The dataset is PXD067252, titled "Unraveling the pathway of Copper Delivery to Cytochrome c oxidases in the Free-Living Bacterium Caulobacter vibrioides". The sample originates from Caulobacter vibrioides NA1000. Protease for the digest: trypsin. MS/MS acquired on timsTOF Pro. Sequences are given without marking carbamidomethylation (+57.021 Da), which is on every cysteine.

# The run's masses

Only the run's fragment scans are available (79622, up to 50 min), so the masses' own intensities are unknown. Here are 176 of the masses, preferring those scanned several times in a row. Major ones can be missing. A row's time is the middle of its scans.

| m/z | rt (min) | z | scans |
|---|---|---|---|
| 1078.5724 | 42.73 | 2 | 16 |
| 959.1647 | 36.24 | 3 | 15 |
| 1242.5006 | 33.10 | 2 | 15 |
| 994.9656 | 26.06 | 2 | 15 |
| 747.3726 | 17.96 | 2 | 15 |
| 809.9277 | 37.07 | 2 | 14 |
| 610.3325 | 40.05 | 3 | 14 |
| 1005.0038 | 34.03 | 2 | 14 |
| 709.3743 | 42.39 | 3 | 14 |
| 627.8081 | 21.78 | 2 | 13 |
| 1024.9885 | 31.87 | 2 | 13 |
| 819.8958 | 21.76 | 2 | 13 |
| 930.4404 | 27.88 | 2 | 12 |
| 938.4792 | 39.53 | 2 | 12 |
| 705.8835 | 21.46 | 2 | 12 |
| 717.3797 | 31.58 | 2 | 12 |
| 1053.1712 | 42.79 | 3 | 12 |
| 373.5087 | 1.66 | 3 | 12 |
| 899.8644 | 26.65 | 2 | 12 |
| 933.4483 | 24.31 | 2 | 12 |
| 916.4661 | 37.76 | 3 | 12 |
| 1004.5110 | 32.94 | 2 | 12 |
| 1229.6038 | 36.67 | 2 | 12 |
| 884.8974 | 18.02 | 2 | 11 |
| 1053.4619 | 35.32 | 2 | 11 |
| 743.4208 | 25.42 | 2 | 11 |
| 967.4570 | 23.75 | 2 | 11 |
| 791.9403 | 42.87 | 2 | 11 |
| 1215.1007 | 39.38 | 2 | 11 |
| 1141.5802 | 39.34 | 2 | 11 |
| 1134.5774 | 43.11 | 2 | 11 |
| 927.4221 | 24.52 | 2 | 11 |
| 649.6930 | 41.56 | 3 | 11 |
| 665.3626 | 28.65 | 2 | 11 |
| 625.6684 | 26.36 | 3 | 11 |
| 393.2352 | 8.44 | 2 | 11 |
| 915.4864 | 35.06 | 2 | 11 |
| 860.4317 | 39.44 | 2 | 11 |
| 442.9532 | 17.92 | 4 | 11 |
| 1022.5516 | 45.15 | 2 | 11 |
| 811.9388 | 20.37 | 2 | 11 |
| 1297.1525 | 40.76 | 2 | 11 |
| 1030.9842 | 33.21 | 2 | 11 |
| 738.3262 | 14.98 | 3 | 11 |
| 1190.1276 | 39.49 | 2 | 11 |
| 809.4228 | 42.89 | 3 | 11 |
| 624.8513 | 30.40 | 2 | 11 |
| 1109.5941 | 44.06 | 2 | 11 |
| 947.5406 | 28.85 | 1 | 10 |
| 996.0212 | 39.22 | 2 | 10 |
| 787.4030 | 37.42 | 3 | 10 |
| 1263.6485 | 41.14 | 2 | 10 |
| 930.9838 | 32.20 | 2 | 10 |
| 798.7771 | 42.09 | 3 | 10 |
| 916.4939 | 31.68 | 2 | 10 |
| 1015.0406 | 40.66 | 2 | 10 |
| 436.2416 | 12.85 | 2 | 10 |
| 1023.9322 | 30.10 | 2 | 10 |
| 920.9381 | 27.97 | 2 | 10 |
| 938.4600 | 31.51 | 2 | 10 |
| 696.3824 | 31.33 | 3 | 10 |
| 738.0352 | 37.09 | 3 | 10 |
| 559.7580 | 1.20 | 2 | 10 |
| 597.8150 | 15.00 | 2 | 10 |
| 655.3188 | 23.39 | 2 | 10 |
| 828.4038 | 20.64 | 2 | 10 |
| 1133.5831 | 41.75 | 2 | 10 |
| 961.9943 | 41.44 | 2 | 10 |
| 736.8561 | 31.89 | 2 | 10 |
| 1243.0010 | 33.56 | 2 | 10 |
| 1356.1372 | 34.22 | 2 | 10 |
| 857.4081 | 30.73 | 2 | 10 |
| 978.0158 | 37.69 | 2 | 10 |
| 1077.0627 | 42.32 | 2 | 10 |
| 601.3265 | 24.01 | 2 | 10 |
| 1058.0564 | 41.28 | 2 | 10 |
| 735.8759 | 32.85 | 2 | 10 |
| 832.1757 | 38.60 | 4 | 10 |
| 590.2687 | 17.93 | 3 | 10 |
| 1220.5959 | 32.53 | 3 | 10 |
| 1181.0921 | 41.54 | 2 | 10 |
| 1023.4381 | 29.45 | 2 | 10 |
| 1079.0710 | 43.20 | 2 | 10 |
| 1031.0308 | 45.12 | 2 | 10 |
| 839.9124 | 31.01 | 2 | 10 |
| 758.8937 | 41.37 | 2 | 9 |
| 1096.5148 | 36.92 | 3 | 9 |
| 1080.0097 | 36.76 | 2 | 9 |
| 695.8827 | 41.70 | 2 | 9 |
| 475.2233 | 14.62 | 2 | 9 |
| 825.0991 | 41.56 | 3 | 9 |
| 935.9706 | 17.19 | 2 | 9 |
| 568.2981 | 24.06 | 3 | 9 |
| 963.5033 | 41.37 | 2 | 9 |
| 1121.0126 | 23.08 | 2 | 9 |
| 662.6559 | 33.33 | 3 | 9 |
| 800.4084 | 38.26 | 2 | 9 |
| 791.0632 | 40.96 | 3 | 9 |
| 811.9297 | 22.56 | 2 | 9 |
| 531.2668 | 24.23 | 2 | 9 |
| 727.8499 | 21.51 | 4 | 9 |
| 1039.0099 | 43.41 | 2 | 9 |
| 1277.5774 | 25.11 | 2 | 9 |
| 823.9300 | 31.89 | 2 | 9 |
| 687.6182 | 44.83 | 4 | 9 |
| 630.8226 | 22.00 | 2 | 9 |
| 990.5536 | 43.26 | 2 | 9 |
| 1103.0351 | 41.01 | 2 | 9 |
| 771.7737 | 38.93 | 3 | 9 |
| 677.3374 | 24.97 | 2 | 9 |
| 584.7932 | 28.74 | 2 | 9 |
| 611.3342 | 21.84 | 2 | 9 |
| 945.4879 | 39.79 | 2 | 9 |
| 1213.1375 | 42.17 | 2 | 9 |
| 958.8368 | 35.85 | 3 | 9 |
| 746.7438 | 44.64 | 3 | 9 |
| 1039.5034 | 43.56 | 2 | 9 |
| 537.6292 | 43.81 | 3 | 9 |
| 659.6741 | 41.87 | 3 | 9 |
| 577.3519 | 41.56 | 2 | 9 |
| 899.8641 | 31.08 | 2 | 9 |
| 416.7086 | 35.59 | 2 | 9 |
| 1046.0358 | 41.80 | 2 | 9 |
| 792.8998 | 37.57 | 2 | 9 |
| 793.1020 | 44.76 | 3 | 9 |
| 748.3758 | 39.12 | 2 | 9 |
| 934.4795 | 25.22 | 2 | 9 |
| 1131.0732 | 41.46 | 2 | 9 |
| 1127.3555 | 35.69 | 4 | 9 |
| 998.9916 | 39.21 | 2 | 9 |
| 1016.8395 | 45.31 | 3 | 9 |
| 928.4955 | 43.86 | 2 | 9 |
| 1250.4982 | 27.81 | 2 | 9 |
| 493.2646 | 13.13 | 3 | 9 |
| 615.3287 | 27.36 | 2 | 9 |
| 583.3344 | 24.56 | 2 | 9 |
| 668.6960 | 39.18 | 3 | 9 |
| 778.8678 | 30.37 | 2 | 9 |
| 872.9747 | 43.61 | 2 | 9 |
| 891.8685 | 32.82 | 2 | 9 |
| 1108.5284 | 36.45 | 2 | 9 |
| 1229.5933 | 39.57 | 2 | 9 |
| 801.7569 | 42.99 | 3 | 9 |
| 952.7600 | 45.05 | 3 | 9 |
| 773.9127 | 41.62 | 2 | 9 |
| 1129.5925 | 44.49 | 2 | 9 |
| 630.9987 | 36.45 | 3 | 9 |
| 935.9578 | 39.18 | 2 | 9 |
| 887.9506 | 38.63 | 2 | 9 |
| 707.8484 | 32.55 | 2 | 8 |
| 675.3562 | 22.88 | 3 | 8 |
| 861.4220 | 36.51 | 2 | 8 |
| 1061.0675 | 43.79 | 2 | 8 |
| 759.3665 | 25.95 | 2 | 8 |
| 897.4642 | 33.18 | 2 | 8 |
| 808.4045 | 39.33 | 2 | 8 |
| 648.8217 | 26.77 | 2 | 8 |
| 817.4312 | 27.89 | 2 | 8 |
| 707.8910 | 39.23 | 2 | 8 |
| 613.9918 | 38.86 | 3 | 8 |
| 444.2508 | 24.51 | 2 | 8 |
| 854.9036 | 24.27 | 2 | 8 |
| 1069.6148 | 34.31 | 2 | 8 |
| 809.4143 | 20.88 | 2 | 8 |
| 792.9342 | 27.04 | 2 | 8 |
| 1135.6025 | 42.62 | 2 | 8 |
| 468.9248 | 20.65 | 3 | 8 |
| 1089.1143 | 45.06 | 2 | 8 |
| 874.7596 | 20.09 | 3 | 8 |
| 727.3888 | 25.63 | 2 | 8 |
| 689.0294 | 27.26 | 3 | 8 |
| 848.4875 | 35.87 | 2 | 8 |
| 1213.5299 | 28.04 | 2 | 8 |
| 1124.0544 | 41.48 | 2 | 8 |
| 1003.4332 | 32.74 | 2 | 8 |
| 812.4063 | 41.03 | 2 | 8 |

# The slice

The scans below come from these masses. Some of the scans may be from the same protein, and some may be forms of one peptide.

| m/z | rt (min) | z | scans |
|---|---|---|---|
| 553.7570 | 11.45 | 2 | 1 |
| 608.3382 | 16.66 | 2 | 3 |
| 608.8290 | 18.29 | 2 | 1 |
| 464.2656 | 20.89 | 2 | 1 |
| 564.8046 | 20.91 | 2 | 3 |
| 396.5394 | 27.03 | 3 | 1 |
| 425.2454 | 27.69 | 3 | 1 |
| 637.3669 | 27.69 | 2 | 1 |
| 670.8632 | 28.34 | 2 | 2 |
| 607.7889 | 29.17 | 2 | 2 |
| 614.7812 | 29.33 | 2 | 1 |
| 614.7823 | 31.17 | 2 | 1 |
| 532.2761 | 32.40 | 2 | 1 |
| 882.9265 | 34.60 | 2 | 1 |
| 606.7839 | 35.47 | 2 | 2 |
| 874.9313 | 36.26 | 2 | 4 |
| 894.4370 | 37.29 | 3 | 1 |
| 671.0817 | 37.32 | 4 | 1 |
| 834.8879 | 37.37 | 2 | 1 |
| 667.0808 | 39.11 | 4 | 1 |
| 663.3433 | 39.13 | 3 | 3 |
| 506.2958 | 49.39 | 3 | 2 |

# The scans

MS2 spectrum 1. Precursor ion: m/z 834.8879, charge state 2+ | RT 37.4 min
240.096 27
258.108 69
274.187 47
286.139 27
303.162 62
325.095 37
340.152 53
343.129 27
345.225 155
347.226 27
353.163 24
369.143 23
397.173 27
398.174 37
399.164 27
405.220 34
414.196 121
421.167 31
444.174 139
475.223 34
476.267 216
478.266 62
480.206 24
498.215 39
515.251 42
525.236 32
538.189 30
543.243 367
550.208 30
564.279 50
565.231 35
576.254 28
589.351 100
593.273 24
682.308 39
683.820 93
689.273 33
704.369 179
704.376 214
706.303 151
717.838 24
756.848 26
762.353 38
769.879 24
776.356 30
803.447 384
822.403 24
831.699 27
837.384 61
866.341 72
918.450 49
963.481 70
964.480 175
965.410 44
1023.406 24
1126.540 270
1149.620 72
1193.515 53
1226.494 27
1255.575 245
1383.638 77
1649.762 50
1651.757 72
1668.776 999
ID: VGEQEYCVDIMAVR, almost certain
Source protein: Chemotaxis protein CheW (cheW, O87715)
What each peak is:
274.187 y2
345.225 y3
476.267 y4
589.351 y5
704.376 y6
803.447 y7
963.481 y8
1126.540 y9
1255.575 y10
1383.638 y11
756.848 y12++
286.139 b3
414.196 b4
543.243 b5
706.303 b6
866.341 b7
965.410 b8
1193.515 b10
683.820 y11-NH3++
776.356 y13-H2O++
397.173 b4-NH3
525.236 b5-H2O
689.273 b6-NH3
1668.776 precursor
258.108 internal EQ
444.174 internal GEQE

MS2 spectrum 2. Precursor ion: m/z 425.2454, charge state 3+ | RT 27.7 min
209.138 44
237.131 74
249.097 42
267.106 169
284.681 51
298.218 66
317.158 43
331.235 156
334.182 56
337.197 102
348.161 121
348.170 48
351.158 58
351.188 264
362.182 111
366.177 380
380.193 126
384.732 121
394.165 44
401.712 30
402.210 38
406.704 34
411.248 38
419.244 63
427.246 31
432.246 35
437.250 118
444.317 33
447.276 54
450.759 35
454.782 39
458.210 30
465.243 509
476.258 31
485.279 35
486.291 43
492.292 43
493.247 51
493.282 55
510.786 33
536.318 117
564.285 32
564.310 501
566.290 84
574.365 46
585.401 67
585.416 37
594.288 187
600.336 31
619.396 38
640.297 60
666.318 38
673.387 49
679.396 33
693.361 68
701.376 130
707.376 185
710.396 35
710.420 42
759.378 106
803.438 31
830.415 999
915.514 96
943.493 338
ID: HVEVVHELLAK, almost certain
Source protein: Glutamate--tRNA ligase (gltX, Q9A721)
What each peak is:
331.235 y3
444.317 y4
710.420 y6
454.782 y8++
237.131 b2
366.177 b3
465.243 b4
564.310 b5
701.376 b6
351.188 b6++
830.415 b7
943.493 b8
510.786 y9-NH3++
348.170 b3-H2O
406.704 b7-H2O++
209.138 a2
437.250 a4
536.318 a5
419.244 precursor-H2O+++
249.097 internal HE-H2O
267.106 internal HE
362.182 internal HEL-H2O
380.193 internal HEL

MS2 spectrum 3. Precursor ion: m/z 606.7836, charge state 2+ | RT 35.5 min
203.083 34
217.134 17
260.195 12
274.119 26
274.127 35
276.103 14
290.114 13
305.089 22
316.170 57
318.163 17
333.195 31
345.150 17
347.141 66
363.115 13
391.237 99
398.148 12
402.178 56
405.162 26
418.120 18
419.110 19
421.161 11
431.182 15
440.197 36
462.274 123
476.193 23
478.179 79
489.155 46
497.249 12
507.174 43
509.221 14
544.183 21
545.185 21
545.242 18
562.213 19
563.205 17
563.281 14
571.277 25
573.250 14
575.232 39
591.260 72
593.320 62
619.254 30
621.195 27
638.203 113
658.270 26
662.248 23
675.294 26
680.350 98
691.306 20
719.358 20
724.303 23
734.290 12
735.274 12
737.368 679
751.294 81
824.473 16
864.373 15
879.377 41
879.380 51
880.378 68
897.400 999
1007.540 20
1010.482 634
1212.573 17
ID: AMLCGSMAMIK, almost certain
Source protein: ferredoxin--NADP(+) reductase (CCNA_03314, A0A0H3CCT2)
What each peak is:
260.195 y2
391.237 y3
462.274 y4
593.320 y5
680.350 y6
737.368 y7
897.400 y8
1010.482 y9
203.083 b2
316.170 b3
476.193 b4
751.294 b7
719.358 y7-H2O
879.380 y8-H2O
880.378 y8-NH3
440.197 y8-H2O++
274.119 internal LC
276.103 internal GSM
290.114 internal SMA
305.089 internal CGS
347.141 internal GSMA
405.162 internal MLC

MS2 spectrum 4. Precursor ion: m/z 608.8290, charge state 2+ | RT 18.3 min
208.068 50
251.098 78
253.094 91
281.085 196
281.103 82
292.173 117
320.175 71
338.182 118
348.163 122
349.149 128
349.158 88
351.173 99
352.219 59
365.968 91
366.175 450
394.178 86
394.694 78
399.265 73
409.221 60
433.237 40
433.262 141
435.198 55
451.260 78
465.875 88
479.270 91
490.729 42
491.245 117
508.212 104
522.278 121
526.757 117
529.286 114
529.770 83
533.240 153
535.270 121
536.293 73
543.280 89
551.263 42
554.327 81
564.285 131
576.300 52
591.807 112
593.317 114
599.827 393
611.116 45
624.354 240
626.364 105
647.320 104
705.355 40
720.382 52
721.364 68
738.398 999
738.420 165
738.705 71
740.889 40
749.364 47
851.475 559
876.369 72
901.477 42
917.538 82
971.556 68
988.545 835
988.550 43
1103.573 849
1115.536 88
ID: LN[Deamidated]HINAQHLR, almost certain
Source protein: Glutamate--tRNA ligase (gltX, Q9A721)
What each peak is:
624.354 y5
738.398 y6
851.475 y7
988.545 y8
1103.573 y9
366.175 b3
479.270 b4
536.293 y4-NH3
721.364 y6-NH3
348.163 b3-H2O
349.149 b3-NH3
647.320 b6-NH3
338.182 a3
599.827 precursor-H2O++
253.094 internal N[Deamidated]H

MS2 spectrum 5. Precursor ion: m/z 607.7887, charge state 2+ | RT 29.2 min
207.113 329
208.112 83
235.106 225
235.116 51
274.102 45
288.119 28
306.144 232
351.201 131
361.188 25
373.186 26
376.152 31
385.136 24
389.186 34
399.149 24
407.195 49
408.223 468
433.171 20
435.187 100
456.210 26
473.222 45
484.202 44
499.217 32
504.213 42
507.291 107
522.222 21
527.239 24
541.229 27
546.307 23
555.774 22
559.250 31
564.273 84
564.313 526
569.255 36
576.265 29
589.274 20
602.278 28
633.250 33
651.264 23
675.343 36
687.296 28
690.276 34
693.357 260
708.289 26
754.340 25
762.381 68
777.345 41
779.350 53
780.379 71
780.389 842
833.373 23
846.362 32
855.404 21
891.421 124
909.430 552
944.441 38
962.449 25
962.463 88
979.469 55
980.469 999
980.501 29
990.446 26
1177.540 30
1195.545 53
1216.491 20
ID: SFAESEGVGFGK, almost certain
Source protein: Glutamate--tRNA ligase (gltX, Q9A721)
What each peak is:
351.201 y3
408.223 y4
507.291 y5
564.313 y6
693.357 y7
780.389 y8
909.430 y9
980.469 y10
564.273 y11++
235.106 b2
306.144 b3
435.187 b4
522.222 b5
651.264 b6
708.289 b7
675.343 y7-H2O
762.381 y8-H2O
891.421 y9-H2O
962.463 y10-H2O
504.213 b5-H2O
633.250 b6-H2O
690.276 b7-H2O
846.362 b9-H2O
207.113 a2
407.195 a4
274.102 internal SEG
288.119 internal AES
361.188 internal GVGF

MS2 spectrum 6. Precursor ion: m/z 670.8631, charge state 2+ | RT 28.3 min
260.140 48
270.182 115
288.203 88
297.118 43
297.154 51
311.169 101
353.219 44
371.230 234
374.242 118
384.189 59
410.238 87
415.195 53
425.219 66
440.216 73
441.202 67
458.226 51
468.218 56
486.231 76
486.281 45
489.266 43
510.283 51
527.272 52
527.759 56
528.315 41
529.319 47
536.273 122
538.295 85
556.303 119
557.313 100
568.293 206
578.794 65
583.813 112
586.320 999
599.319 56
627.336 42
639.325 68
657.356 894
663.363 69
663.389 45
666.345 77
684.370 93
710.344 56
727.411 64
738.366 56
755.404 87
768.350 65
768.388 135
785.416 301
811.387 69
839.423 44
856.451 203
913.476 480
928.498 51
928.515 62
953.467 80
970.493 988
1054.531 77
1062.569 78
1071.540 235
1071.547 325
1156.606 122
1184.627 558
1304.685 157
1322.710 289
ID: GVLTGGAQAPDLNK, almost certain
Source protein: Glutamate--tRNA ligase (gltX, Q9A721)
What each peak is:
374.242 y3
489.266 y4
586.320 y5
657.356 y6
785.416 y7
856.451 y8
913.476 y9
970.493 y10
1071.540 y11
536.273 y11++
1184.627 y12
270.182 b3
371.230 b4
556.303 b7
684.370 b8
755.404 b9
768.388 y7-NH3
839.423 y8-NH3
953.467 y10-NH3
527.272 y11-H2O++
527.759 y11-NH3++
583.813 y12-H2O++
353.219 b4-H2O
410.238 b5-H2O
538.295 b7-H2O
1062.569 b12-H2O
528.315 a7
727.411 a9
297.154 internal QAP
440.216 internal PDLN

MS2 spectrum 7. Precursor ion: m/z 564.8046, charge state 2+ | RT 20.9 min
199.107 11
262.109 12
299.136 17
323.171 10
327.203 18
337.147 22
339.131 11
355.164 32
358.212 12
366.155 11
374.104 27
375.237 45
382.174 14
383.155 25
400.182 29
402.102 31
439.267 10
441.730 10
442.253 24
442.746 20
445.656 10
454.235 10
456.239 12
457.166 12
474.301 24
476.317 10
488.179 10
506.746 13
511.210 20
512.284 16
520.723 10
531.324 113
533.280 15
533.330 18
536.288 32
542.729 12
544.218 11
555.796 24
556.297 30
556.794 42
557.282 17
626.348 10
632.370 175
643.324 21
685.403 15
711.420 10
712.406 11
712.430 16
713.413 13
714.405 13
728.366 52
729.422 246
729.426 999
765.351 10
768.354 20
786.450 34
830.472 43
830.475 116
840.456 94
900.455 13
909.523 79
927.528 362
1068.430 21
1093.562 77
ID: SNPTPTGVVTR, almost certain
Source protein: Glutamate--tRNA ligase (gltX, Q9A721)
What each peak is:
375.237 y3
474.301 y4
531.324 y5
632.370 y6
729.426 y7
830.472 y8
927.528 y9
299.136 b3
400.182 b4
358.212 y3-NH3
711.420 y7-H2O
712.406 y7-NH3
909.523 y9-H2O
512.284 y10-H2O++
382.174 b4-H2O
383.155 b4-NH3
555.796 precursor-H2O++
556.297 precursor-NH3++
199.107 internal PT

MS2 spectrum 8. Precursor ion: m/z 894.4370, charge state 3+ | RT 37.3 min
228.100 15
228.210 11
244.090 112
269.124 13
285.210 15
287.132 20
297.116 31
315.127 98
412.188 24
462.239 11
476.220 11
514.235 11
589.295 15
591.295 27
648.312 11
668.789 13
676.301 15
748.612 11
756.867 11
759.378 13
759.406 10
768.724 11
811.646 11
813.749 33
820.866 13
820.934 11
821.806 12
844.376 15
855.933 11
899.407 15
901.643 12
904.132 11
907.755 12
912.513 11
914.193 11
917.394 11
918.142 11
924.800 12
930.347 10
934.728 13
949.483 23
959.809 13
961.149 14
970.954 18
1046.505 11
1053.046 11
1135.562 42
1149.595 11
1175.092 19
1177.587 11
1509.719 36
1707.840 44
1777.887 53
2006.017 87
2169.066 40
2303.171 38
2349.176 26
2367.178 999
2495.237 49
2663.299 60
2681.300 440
ID: ADGAPTYNLAVVVDDHDM[Oxidation]GVTHVIR, highly likely
Source protein: Glutamate--tRNA ligase (gltX, Q9A721)
What each peak is:
648.312 y11++
1509.719 y13
1707.840 y15
2006.017 y18
2169.066 y19
1135.562 y20++
2367.178 y21
2495.237 y23
244.090 b3
315.127 b4
412.188 b5
676.301 b7
2303.171 y21-CH4SO
2349.176 y21-H2O
1175.092 y21-H2O++
297.116 b4-H2O
2681.300 precursor
589.295 internal PTYNL

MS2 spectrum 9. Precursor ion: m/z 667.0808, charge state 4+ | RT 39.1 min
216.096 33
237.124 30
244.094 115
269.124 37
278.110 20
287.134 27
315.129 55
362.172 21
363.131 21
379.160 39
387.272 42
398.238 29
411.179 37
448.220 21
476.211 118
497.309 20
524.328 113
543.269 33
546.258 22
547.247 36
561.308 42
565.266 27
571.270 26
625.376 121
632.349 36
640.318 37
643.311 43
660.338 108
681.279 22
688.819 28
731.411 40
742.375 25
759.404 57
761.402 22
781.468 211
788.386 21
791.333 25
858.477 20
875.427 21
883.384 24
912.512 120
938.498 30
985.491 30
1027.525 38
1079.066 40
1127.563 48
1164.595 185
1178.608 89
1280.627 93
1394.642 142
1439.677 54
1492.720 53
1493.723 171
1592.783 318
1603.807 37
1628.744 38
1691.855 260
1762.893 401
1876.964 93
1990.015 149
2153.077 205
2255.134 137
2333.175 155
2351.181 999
Relative to scan 8, the neutral mass is about 16.00 Da lighter. Shared peaks include that scan's b3 and b4. Moved by the same mass, divided by the ion's charge: scan 8's y11++ to 640.318, y13 to 1493.723, y15 to 1691.855, y18 to 1990.015, y19 to 2153.077.
ID: ADGAPTYNLAVVVDDHDMGVTHVIR, almost certain
Source protein: Glutamate--tRNA ligase (gltX, Q9A721)
What each peak is:
387.272 y3
524.328 y4
625.376 y5
781.468 y7
912.512 y8
1027.525 y9
1164.595 y10
640.318 y11++
1394.642 y12
1493.723 y13
1592.783 y14
1691.855 y15
1762.893 y16
938.498 y17++
1990.015 y18
2153.077 y19
1127.563 y20++
2351.181 y21
244.094 b3
315.129 b4
688.819 y12-H2O++
788.386 y14-NH3++
2333.175 y21-H2O
216.096 a3
287.134 a4
362.172 internal PTY
379.160 internal TYN
398.238 internal NLAV
476.211 internal PTYN
660.338 internal PTYNLA

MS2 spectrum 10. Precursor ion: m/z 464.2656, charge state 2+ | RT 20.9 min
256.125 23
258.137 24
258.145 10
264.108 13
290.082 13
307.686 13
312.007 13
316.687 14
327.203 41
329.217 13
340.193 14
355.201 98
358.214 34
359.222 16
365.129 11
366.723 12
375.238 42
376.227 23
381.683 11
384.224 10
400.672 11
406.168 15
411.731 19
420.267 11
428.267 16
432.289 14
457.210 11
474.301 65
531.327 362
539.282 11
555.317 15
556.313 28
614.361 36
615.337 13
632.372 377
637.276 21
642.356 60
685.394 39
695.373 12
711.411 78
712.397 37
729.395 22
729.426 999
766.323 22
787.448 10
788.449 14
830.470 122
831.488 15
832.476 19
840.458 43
Compared with scan 7, the neutral mass is about 201.08 Da lighter. The peaks in common include that scan's y3, y4, y5, y6, y7 and y8.
ID: PTPTGVVTR, almost certain
Source protein: Glutamate--tRNA ligase (gltX, Q9A721)
What each peak is:
375.238 y3
474.301 y4
531.327 y5
632.372 y6
316.687 y6++
729.426 y7
830.470 y8
358.214 y3-NH3
614.361 y6-H2O
615.337 y6-NH3
307.686 y6-H2O++
711.411 y7-H2O
712.397 y7-NH3
258.145 internal TGV
555.317 internal PTGVVT

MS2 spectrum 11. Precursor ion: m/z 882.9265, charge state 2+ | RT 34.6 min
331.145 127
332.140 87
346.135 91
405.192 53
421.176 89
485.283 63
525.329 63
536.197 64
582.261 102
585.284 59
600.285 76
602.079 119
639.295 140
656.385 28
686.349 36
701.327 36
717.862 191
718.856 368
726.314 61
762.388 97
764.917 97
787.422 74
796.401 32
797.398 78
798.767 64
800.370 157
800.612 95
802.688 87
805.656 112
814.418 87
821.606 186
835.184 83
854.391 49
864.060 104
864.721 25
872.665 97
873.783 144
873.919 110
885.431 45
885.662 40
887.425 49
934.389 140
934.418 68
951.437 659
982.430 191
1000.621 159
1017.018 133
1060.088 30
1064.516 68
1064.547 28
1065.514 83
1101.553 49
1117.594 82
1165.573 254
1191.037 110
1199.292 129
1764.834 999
ID: GWSPATTLPQSPGYM[Oxidation]R, highly likely
Source protein: Chemotaxis protein CheW (cheW, O87715)
What each peak is:
639.295 y5
726.314 y6
854.391 y7
951.437 y8
1064.516 y9
1165.573 y10
717.862 y13++
331.145 b3
600.285 b6
701.327 b7
814.418 b8
934.418 y8-NH3
582.261 b6-H2O
796.401 b8-H2O
873.919 precursor-H2O++
1065.514 y9 M+1

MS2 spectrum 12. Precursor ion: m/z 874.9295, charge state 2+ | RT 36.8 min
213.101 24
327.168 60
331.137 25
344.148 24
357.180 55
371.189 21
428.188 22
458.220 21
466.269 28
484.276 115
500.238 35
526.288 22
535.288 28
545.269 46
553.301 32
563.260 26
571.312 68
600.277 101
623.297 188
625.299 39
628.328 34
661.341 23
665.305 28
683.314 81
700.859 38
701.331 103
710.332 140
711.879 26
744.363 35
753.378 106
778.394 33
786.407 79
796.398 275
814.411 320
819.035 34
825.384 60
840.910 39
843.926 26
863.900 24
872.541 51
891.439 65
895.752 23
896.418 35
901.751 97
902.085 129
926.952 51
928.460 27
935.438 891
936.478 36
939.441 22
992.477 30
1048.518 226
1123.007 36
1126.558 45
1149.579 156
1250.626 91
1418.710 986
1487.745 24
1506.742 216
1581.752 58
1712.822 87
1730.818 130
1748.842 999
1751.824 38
Against scan 11, the neutral mass is about 15.99 Da lighter. The peaks in common include scan 11's b3, b6, b7 and b8. Moved by the same mass: that scan's y5 to 623.297, y6 to 710.332, y8 to 935.438, y9 to 1048.518, y10 to 1149.579.
ID: GWSPATTLPQSPGYMR, almost certain
Source protein: Chemotaxis protein CheW (cheW, O87715)
What each peak is:
623.297 y5
710.332 y6
935.438 y8
1048.518 y9
1149.579 y10
1250.626 y11
661.341 y12++
1418.710 y13
753.378 y14++
331.137 b3
428.188 b4
600.277 b6
701.331 b7
814.411 b8
1126.558 b11
700.859 y13-H2O++
1487.745 y14-H2O
744.363 y14-H2O++
683.314 b7-H2O
796.398 b8-H2O
1748.842 precursor
357.180 internal SPAT
484.276 internal PATTL

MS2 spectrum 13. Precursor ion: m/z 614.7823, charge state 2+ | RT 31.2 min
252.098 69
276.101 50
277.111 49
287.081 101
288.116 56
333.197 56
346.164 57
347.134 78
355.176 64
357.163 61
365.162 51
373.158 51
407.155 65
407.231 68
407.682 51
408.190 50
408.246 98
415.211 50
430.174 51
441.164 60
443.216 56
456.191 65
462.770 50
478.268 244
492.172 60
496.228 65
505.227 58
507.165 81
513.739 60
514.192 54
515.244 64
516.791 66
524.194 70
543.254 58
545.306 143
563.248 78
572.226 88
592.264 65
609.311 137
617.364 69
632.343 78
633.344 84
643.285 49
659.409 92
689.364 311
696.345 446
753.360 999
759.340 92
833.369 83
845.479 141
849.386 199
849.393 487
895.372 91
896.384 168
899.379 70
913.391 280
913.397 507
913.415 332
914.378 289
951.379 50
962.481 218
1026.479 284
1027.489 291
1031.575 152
Relative to scan 3, this peptide measures about 16.00 Da heavier. Shifted by that mass: scan 3's y3 to 407.231, y4 to 478.268, y5 to 609.311, y6 to 696.345, y7 to 753.360.
ID: AMLCGSMAM[Oxidation]IK, almost certain
Source protein: ferredoxin--NADP(+) reductase (CCNA_03314, A0A0H3CCT2)
What each peak is:
407.231 y3
478.268 y4
609.311 y5
696.345 y6
753.360 y7
913.397 y8
1026.479 y9
513.739 y9++
632.343 y6-CH4SO
689.364 y7-CH4SO
849.393 y8-CH4SO
895.372 y8-H2O
896.384 y8-NH3
962.481 y9-CH4SO
505.227 y9-NH3++
276.101 internal GSM
1027.489 y9 M+1

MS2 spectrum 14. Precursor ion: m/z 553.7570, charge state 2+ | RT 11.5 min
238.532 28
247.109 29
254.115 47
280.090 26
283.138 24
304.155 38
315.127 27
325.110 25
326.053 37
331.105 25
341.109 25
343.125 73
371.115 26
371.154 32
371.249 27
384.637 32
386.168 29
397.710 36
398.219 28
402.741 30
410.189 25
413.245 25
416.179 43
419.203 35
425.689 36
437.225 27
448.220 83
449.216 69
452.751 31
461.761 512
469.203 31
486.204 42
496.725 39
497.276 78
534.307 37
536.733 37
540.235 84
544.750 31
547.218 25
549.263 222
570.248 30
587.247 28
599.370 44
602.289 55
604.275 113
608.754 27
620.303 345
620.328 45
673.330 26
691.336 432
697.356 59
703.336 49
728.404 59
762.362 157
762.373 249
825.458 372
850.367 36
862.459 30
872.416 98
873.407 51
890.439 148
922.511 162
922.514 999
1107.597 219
ID: TDQAAATSADR, almost certain
Source protein: Chemotaxis protein CheW (cheW, O87715)
What each peak is:
448.220 y4
549.263 y5
620.303 y6
691.336 y7
762.373 y8
890.439 y9
416.179 b4
602.289 y6-H2O
673.330 y7-H2O
872.416 y9-H2O
873.407 y9-NH3
469.203 b5-H2O
540.235 b6-H2O
544.750 precursor-H2O++
386.168 internal DQAA
Likely also present: NAPPEQARPK (2+, m/z 554.30): b3 283.138, y6 728.404, y7 825.458, y8 922.511

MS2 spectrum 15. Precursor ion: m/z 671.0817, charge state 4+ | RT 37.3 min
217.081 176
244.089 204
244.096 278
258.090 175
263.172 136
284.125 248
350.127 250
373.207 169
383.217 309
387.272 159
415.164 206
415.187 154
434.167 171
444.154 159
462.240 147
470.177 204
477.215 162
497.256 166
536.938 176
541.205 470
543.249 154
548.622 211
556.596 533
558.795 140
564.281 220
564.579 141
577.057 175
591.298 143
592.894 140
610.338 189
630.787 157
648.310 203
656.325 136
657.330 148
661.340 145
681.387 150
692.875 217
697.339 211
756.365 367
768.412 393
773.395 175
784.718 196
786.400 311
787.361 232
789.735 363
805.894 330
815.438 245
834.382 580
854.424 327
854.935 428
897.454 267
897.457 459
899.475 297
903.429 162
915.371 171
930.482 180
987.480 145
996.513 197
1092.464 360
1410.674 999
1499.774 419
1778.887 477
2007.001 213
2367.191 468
The same neutral mass as scan 8, at another charge and at about the same time. The peaks in common include scan 8's b3, y11++ and y21.
ID: ADGAPTYNLAVVVDDHDM[Oxidation]GVTHVIR, highly likely
Source protein: Glutamate--tRNA ligase (gltX, Q9A721)
What each peak is:
387.272 y3
648.310 y11++
1410.674 y12
536.938 y14+++
854.424 y15++
1778.887 y16
2367.191 y21
789.735 y21+++
244.096 b3
903.429 b9

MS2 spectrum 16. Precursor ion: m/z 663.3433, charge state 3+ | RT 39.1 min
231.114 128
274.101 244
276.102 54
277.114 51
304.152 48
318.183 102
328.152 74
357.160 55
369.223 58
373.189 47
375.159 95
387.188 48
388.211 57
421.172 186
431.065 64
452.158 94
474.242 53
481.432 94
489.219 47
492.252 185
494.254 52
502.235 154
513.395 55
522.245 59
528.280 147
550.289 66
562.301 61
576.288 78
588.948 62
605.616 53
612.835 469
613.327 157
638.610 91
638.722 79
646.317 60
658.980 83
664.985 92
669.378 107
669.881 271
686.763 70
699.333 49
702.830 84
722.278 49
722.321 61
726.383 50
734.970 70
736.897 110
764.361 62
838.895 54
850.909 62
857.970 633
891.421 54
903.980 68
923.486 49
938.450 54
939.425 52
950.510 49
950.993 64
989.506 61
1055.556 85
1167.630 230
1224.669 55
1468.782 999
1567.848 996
ID: SGEFVMIGLPPREELGEK, highly likely
Source protein: ferredoxin--NADP(+) reductase (CCNA_03314, A0A0H3CCT2)
What each peak is:
1167.630 y10
1224.669 y11
612.835 y11++
669.378 y12++
1468.782 y13
1567.848 y14
857.970 y15++
950.993 y17++
274.101 b3
421.172 b4
764.361 b7
726.383 y13-NH3++
502.235 b5-H2O
231.114 internal VM
528.280 internal REEL

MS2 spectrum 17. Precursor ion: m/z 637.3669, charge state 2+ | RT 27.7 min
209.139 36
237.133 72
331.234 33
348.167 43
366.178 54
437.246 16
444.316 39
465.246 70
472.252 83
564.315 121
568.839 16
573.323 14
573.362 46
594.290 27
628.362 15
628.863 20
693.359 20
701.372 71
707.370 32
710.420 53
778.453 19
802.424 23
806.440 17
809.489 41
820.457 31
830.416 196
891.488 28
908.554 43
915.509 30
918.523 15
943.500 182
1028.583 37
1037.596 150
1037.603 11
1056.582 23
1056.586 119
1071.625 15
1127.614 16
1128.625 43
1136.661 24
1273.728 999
Same neutral mass as scan 2, in a different charge state and at about the same time. Recurring here: scan 2's b4, b5, b6, b7, b8, y3, y4 and y6.
ID: HVEVVHELLAK, almost certain
Source protein: Glutamate--tRNA ligase (gltX, Q9A721)
What each peak is:
331.234 y3
444.316 y4
573.362 y5
710.420 y6
809.489 y7
908.554 y8
1037.596 y9
1136.661 y10
568.839 y10++
237.133 b2
366.178 b3
465.246 b4
564.315 b5
701.372 b6
830.416 b7
943.500 b8
472.252 b8++
1056.582 b9
1127.614 b10
348.167 b3-H2O
209.139 a2
802.424 a7
915.509 a8
1028.583 a9
628.362 precursor-H2O++
628.863 precursor-NH3++
1273.728 precursor

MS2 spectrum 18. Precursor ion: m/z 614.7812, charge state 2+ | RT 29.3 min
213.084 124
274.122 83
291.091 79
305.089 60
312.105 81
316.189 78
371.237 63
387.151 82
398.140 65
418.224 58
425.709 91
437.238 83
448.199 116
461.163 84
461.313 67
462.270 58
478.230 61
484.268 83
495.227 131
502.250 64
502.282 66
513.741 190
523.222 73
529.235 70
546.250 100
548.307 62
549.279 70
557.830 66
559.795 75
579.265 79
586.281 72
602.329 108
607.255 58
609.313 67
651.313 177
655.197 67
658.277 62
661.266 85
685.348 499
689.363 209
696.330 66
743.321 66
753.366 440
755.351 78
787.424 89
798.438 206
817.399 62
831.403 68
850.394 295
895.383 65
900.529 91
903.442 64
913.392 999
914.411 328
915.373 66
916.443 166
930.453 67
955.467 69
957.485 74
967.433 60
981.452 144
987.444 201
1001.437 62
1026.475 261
Same precursor as scan 13, but 2 min earlier. A modification may sit on another residue here, which would move the fragments between the two sites. The peaks in common include scan 13's y5, y6, y7, y8, y9 and y9++.
ID: AMLCGSM[Oxidation]AMIK, highly likely / AMLCGSMAM[Oxidation]IK, less likely
Source protein: ferredoxin--NADP(+) reductase (CCNA_03314, A0A0H3CCT2)
What each peak is (best match):
462.270 y4
609.313 y5
696.330 y6
753.366 y7
913.392 y8
1026.475 y9
513.741 y9++
579.265 y10++
689.363 y7-CH4SO
895.383 y8-H2O
448.199 y8-H2O++
305.089 internal CGS

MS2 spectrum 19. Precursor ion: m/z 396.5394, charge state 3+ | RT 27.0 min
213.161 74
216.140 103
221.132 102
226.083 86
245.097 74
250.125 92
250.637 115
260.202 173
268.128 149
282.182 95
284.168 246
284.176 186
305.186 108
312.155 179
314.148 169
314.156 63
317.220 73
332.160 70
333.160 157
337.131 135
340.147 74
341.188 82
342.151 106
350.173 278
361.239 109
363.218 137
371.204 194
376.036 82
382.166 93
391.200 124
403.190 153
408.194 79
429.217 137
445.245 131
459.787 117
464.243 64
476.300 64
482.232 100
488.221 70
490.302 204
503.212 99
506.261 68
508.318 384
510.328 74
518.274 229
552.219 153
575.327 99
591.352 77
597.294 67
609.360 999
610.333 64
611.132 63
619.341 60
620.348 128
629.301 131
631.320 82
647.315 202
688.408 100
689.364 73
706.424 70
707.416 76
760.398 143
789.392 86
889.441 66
ID: ALNELEFSHK, almost certain
Source protein: Large ribosomal subunit protein uL22 (rplV, Q9A8U8)
What each peak is:
371.204 y3
518.274 y4
647.315 y5
760.398 y6
889.441 y7
250.637 y4-H2O++
629.301 y5-H2O

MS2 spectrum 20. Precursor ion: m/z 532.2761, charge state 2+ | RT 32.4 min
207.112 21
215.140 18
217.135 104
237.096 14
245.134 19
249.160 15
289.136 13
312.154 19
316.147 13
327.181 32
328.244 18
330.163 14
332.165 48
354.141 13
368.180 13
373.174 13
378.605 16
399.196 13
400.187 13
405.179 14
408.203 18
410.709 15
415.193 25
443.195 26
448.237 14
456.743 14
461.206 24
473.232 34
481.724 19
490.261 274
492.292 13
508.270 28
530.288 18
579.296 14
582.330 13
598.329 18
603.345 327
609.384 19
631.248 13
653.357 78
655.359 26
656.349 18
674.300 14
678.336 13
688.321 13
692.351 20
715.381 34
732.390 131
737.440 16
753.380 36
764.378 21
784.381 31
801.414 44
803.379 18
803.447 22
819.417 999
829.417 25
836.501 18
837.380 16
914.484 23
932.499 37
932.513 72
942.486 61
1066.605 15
ID: MISEISLDR, almost certain
Source protein: Chemotaxis protein CheW (cheW, O87715)
What each peak is:
490.261 y4
603.345 y5
732.390 y6
819.417 y7
932.499 y8
245.134 b2
332.165 b3
461.206 b4
473.232 y4-NH3
801.414 y7-H2O
914.484 y8-H2O
443.195 b4-H2O
217.135 a2
312.154 internal ISE-H2O
330.163 internal ISE

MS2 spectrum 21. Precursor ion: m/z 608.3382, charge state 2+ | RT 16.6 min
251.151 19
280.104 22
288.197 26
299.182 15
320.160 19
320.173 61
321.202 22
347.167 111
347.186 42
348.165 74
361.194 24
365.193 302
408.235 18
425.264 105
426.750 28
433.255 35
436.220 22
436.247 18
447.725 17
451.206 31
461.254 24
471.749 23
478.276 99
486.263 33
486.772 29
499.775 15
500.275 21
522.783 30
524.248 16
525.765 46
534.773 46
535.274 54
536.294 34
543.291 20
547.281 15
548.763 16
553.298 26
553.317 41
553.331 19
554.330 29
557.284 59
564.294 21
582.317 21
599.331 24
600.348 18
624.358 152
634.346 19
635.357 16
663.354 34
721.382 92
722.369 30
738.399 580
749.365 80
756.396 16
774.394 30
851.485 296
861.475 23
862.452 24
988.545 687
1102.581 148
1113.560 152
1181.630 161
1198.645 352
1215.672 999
Relative to scan 4, the neutral mass is about 0.98 Da lighter. The peaks in common include scan 4's y5, y6, y7 and y8. Moved by the same mass: scan 4's b3 to 365.193, b4 to 478.276, y9 to 1102.581.
ID: LNHINAQHLR, almost certain
Source protein: Glutamate--tRNA ligase (gltX, Q9A721)
What each peak is:
425.264 y3
553.317 y4
624.358 y5
738.399 y6
851.485 y7
988.545 y8
1102.581 y9
365.193 b3
478.276 b4
663.354 b6
408.235 y3-NH3
536.294 y4-NH3
721.382 y6-NH3
361.194 y6-NH3++
486.263 y8-NH3++
543.291 y9-NH3++
347.186 b3-H2O
348.165 b3-NH3
461.254 b4-NH3
774.394 b7-NH3
635.357 a6
599.331 precursor-H2O++
1215.672 precursor
251.151 internal HI
451.206 internal NAQH

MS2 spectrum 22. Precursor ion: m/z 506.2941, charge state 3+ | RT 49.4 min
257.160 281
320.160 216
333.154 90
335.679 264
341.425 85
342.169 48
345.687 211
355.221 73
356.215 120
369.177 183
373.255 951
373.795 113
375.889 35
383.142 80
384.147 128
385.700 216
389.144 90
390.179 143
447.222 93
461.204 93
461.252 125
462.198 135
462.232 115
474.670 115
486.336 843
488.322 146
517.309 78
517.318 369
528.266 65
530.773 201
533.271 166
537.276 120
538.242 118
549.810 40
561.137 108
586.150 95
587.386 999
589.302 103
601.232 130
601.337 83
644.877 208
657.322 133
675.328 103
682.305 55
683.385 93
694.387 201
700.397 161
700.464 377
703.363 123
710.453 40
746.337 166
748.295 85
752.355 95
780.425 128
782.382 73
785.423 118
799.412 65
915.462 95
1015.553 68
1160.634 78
ID: VEKPFSEITIVVR, almost certain
Source protein: Large ribosomal subunit protein uL22 (rplV, Q9A8U8)
What each peak is:
373.255 y3
486.336 y4
587.386 y5
700.464 y6
644.877 y11++
601.337 b5
257.160 y2-NH3
700.397 y12-H2O++
335.679 b6-H2O++
799.412 b7-H2O
461.204 internal PFSE
675.328 internal PFSEIT

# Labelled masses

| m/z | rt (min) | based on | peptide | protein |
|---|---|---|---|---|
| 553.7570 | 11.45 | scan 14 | TDQAAATSADR | cheW |
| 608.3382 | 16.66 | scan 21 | LNHINAQHLR | gltX |
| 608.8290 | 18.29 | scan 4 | LN[Deamidated]HINAQHLR | gltX |
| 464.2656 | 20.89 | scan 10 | PTPTGVVTR | gltX |
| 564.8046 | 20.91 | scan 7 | SNPTPTGVVTR | gltX |
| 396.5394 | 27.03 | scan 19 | ALNELEFSHK | rplV |
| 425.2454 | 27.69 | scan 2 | HVEVVHELLAK | gltX |
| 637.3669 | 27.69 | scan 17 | HVEVVHELLAK | gltX |
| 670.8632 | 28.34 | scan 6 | GVLTGGAQAPDLNK | gltX |
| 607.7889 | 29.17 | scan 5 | SFAESEGVGFGK | gltX |
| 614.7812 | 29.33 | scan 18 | AMLCGSM[Oxidation]AMIK (site uncertain) | ferredoxin--NADP(+) reductase (A0A0H3CCT2) |
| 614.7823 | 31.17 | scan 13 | AMLCGSMAM[Oxidation]IK | ferredoxin--NADP(+) reductase (A0A0H3CCT2) |
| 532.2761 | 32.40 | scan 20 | MISEISLDR | cheW |
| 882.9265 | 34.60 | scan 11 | GWSPATTLPQSPGYM[Oxidation]R | cheW |
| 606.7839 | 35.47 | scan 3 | AMLCGSMAMIK | ferredoxin--NADP(+) reductase (A0A0H3CCT2) |
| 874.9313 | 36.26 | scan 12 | GWSPATTLPQSPGYMR | cheW |
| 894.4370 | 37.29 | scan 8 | ADGAPTYNLAVVVDDHDM[Oxidation]GVTHVIR | gltX |
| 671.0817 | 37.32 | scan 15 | ADGAPTYNLAVVVDDHDM[Oxidation]GVTHVIR | gltX |
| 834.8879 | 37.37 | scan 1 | VGEQEYCVDIMAVR | cheW |
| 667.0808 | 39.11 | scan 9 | ADGAPTYNLAVVVDDHDMGVTHVIR | gltX |
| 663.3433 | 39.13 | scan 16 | SGEFVMIGLPPREELGEK | ferredoxin--NADP(+) reductase (A0A0H3CCT2) |
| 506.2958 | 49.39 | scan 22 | VEKPFSEITIVVR | rplV |

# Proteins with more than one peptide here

- Scans 1, 11, 12, 14 and 20: 4 peptides of Chemotaxis protein CheW (cheW, O87715). These scans cover residues 2-12, 20-33, 37-52 and 137-145 of its 155 residues.
- Scans 2, 4, 5, 6, 7, 8, 9, 10, 15, 17 and 21: 7 peptides of Glutamate--tRNA ligase (gltX, Q9A721). These scans cover residues 2-12, 88-98, 178-202, 306-315, 417-428 and 435-448 of its 470 residues.
- Scans 3, 13, 16 and 18: 2 peptides of ferredoxin--NADP(+) reductase (CCNA_03314, A0A0H3CCT2). These scans cover residues 81-98 and 270-280 of its 310 residues.
- Scans 19 and 22: 2 peptides of Large ribosomal subunit protein uL22 (rplV, Q9A8U8). These scans cover residues 44-53 and 108-120 of its 126 residues.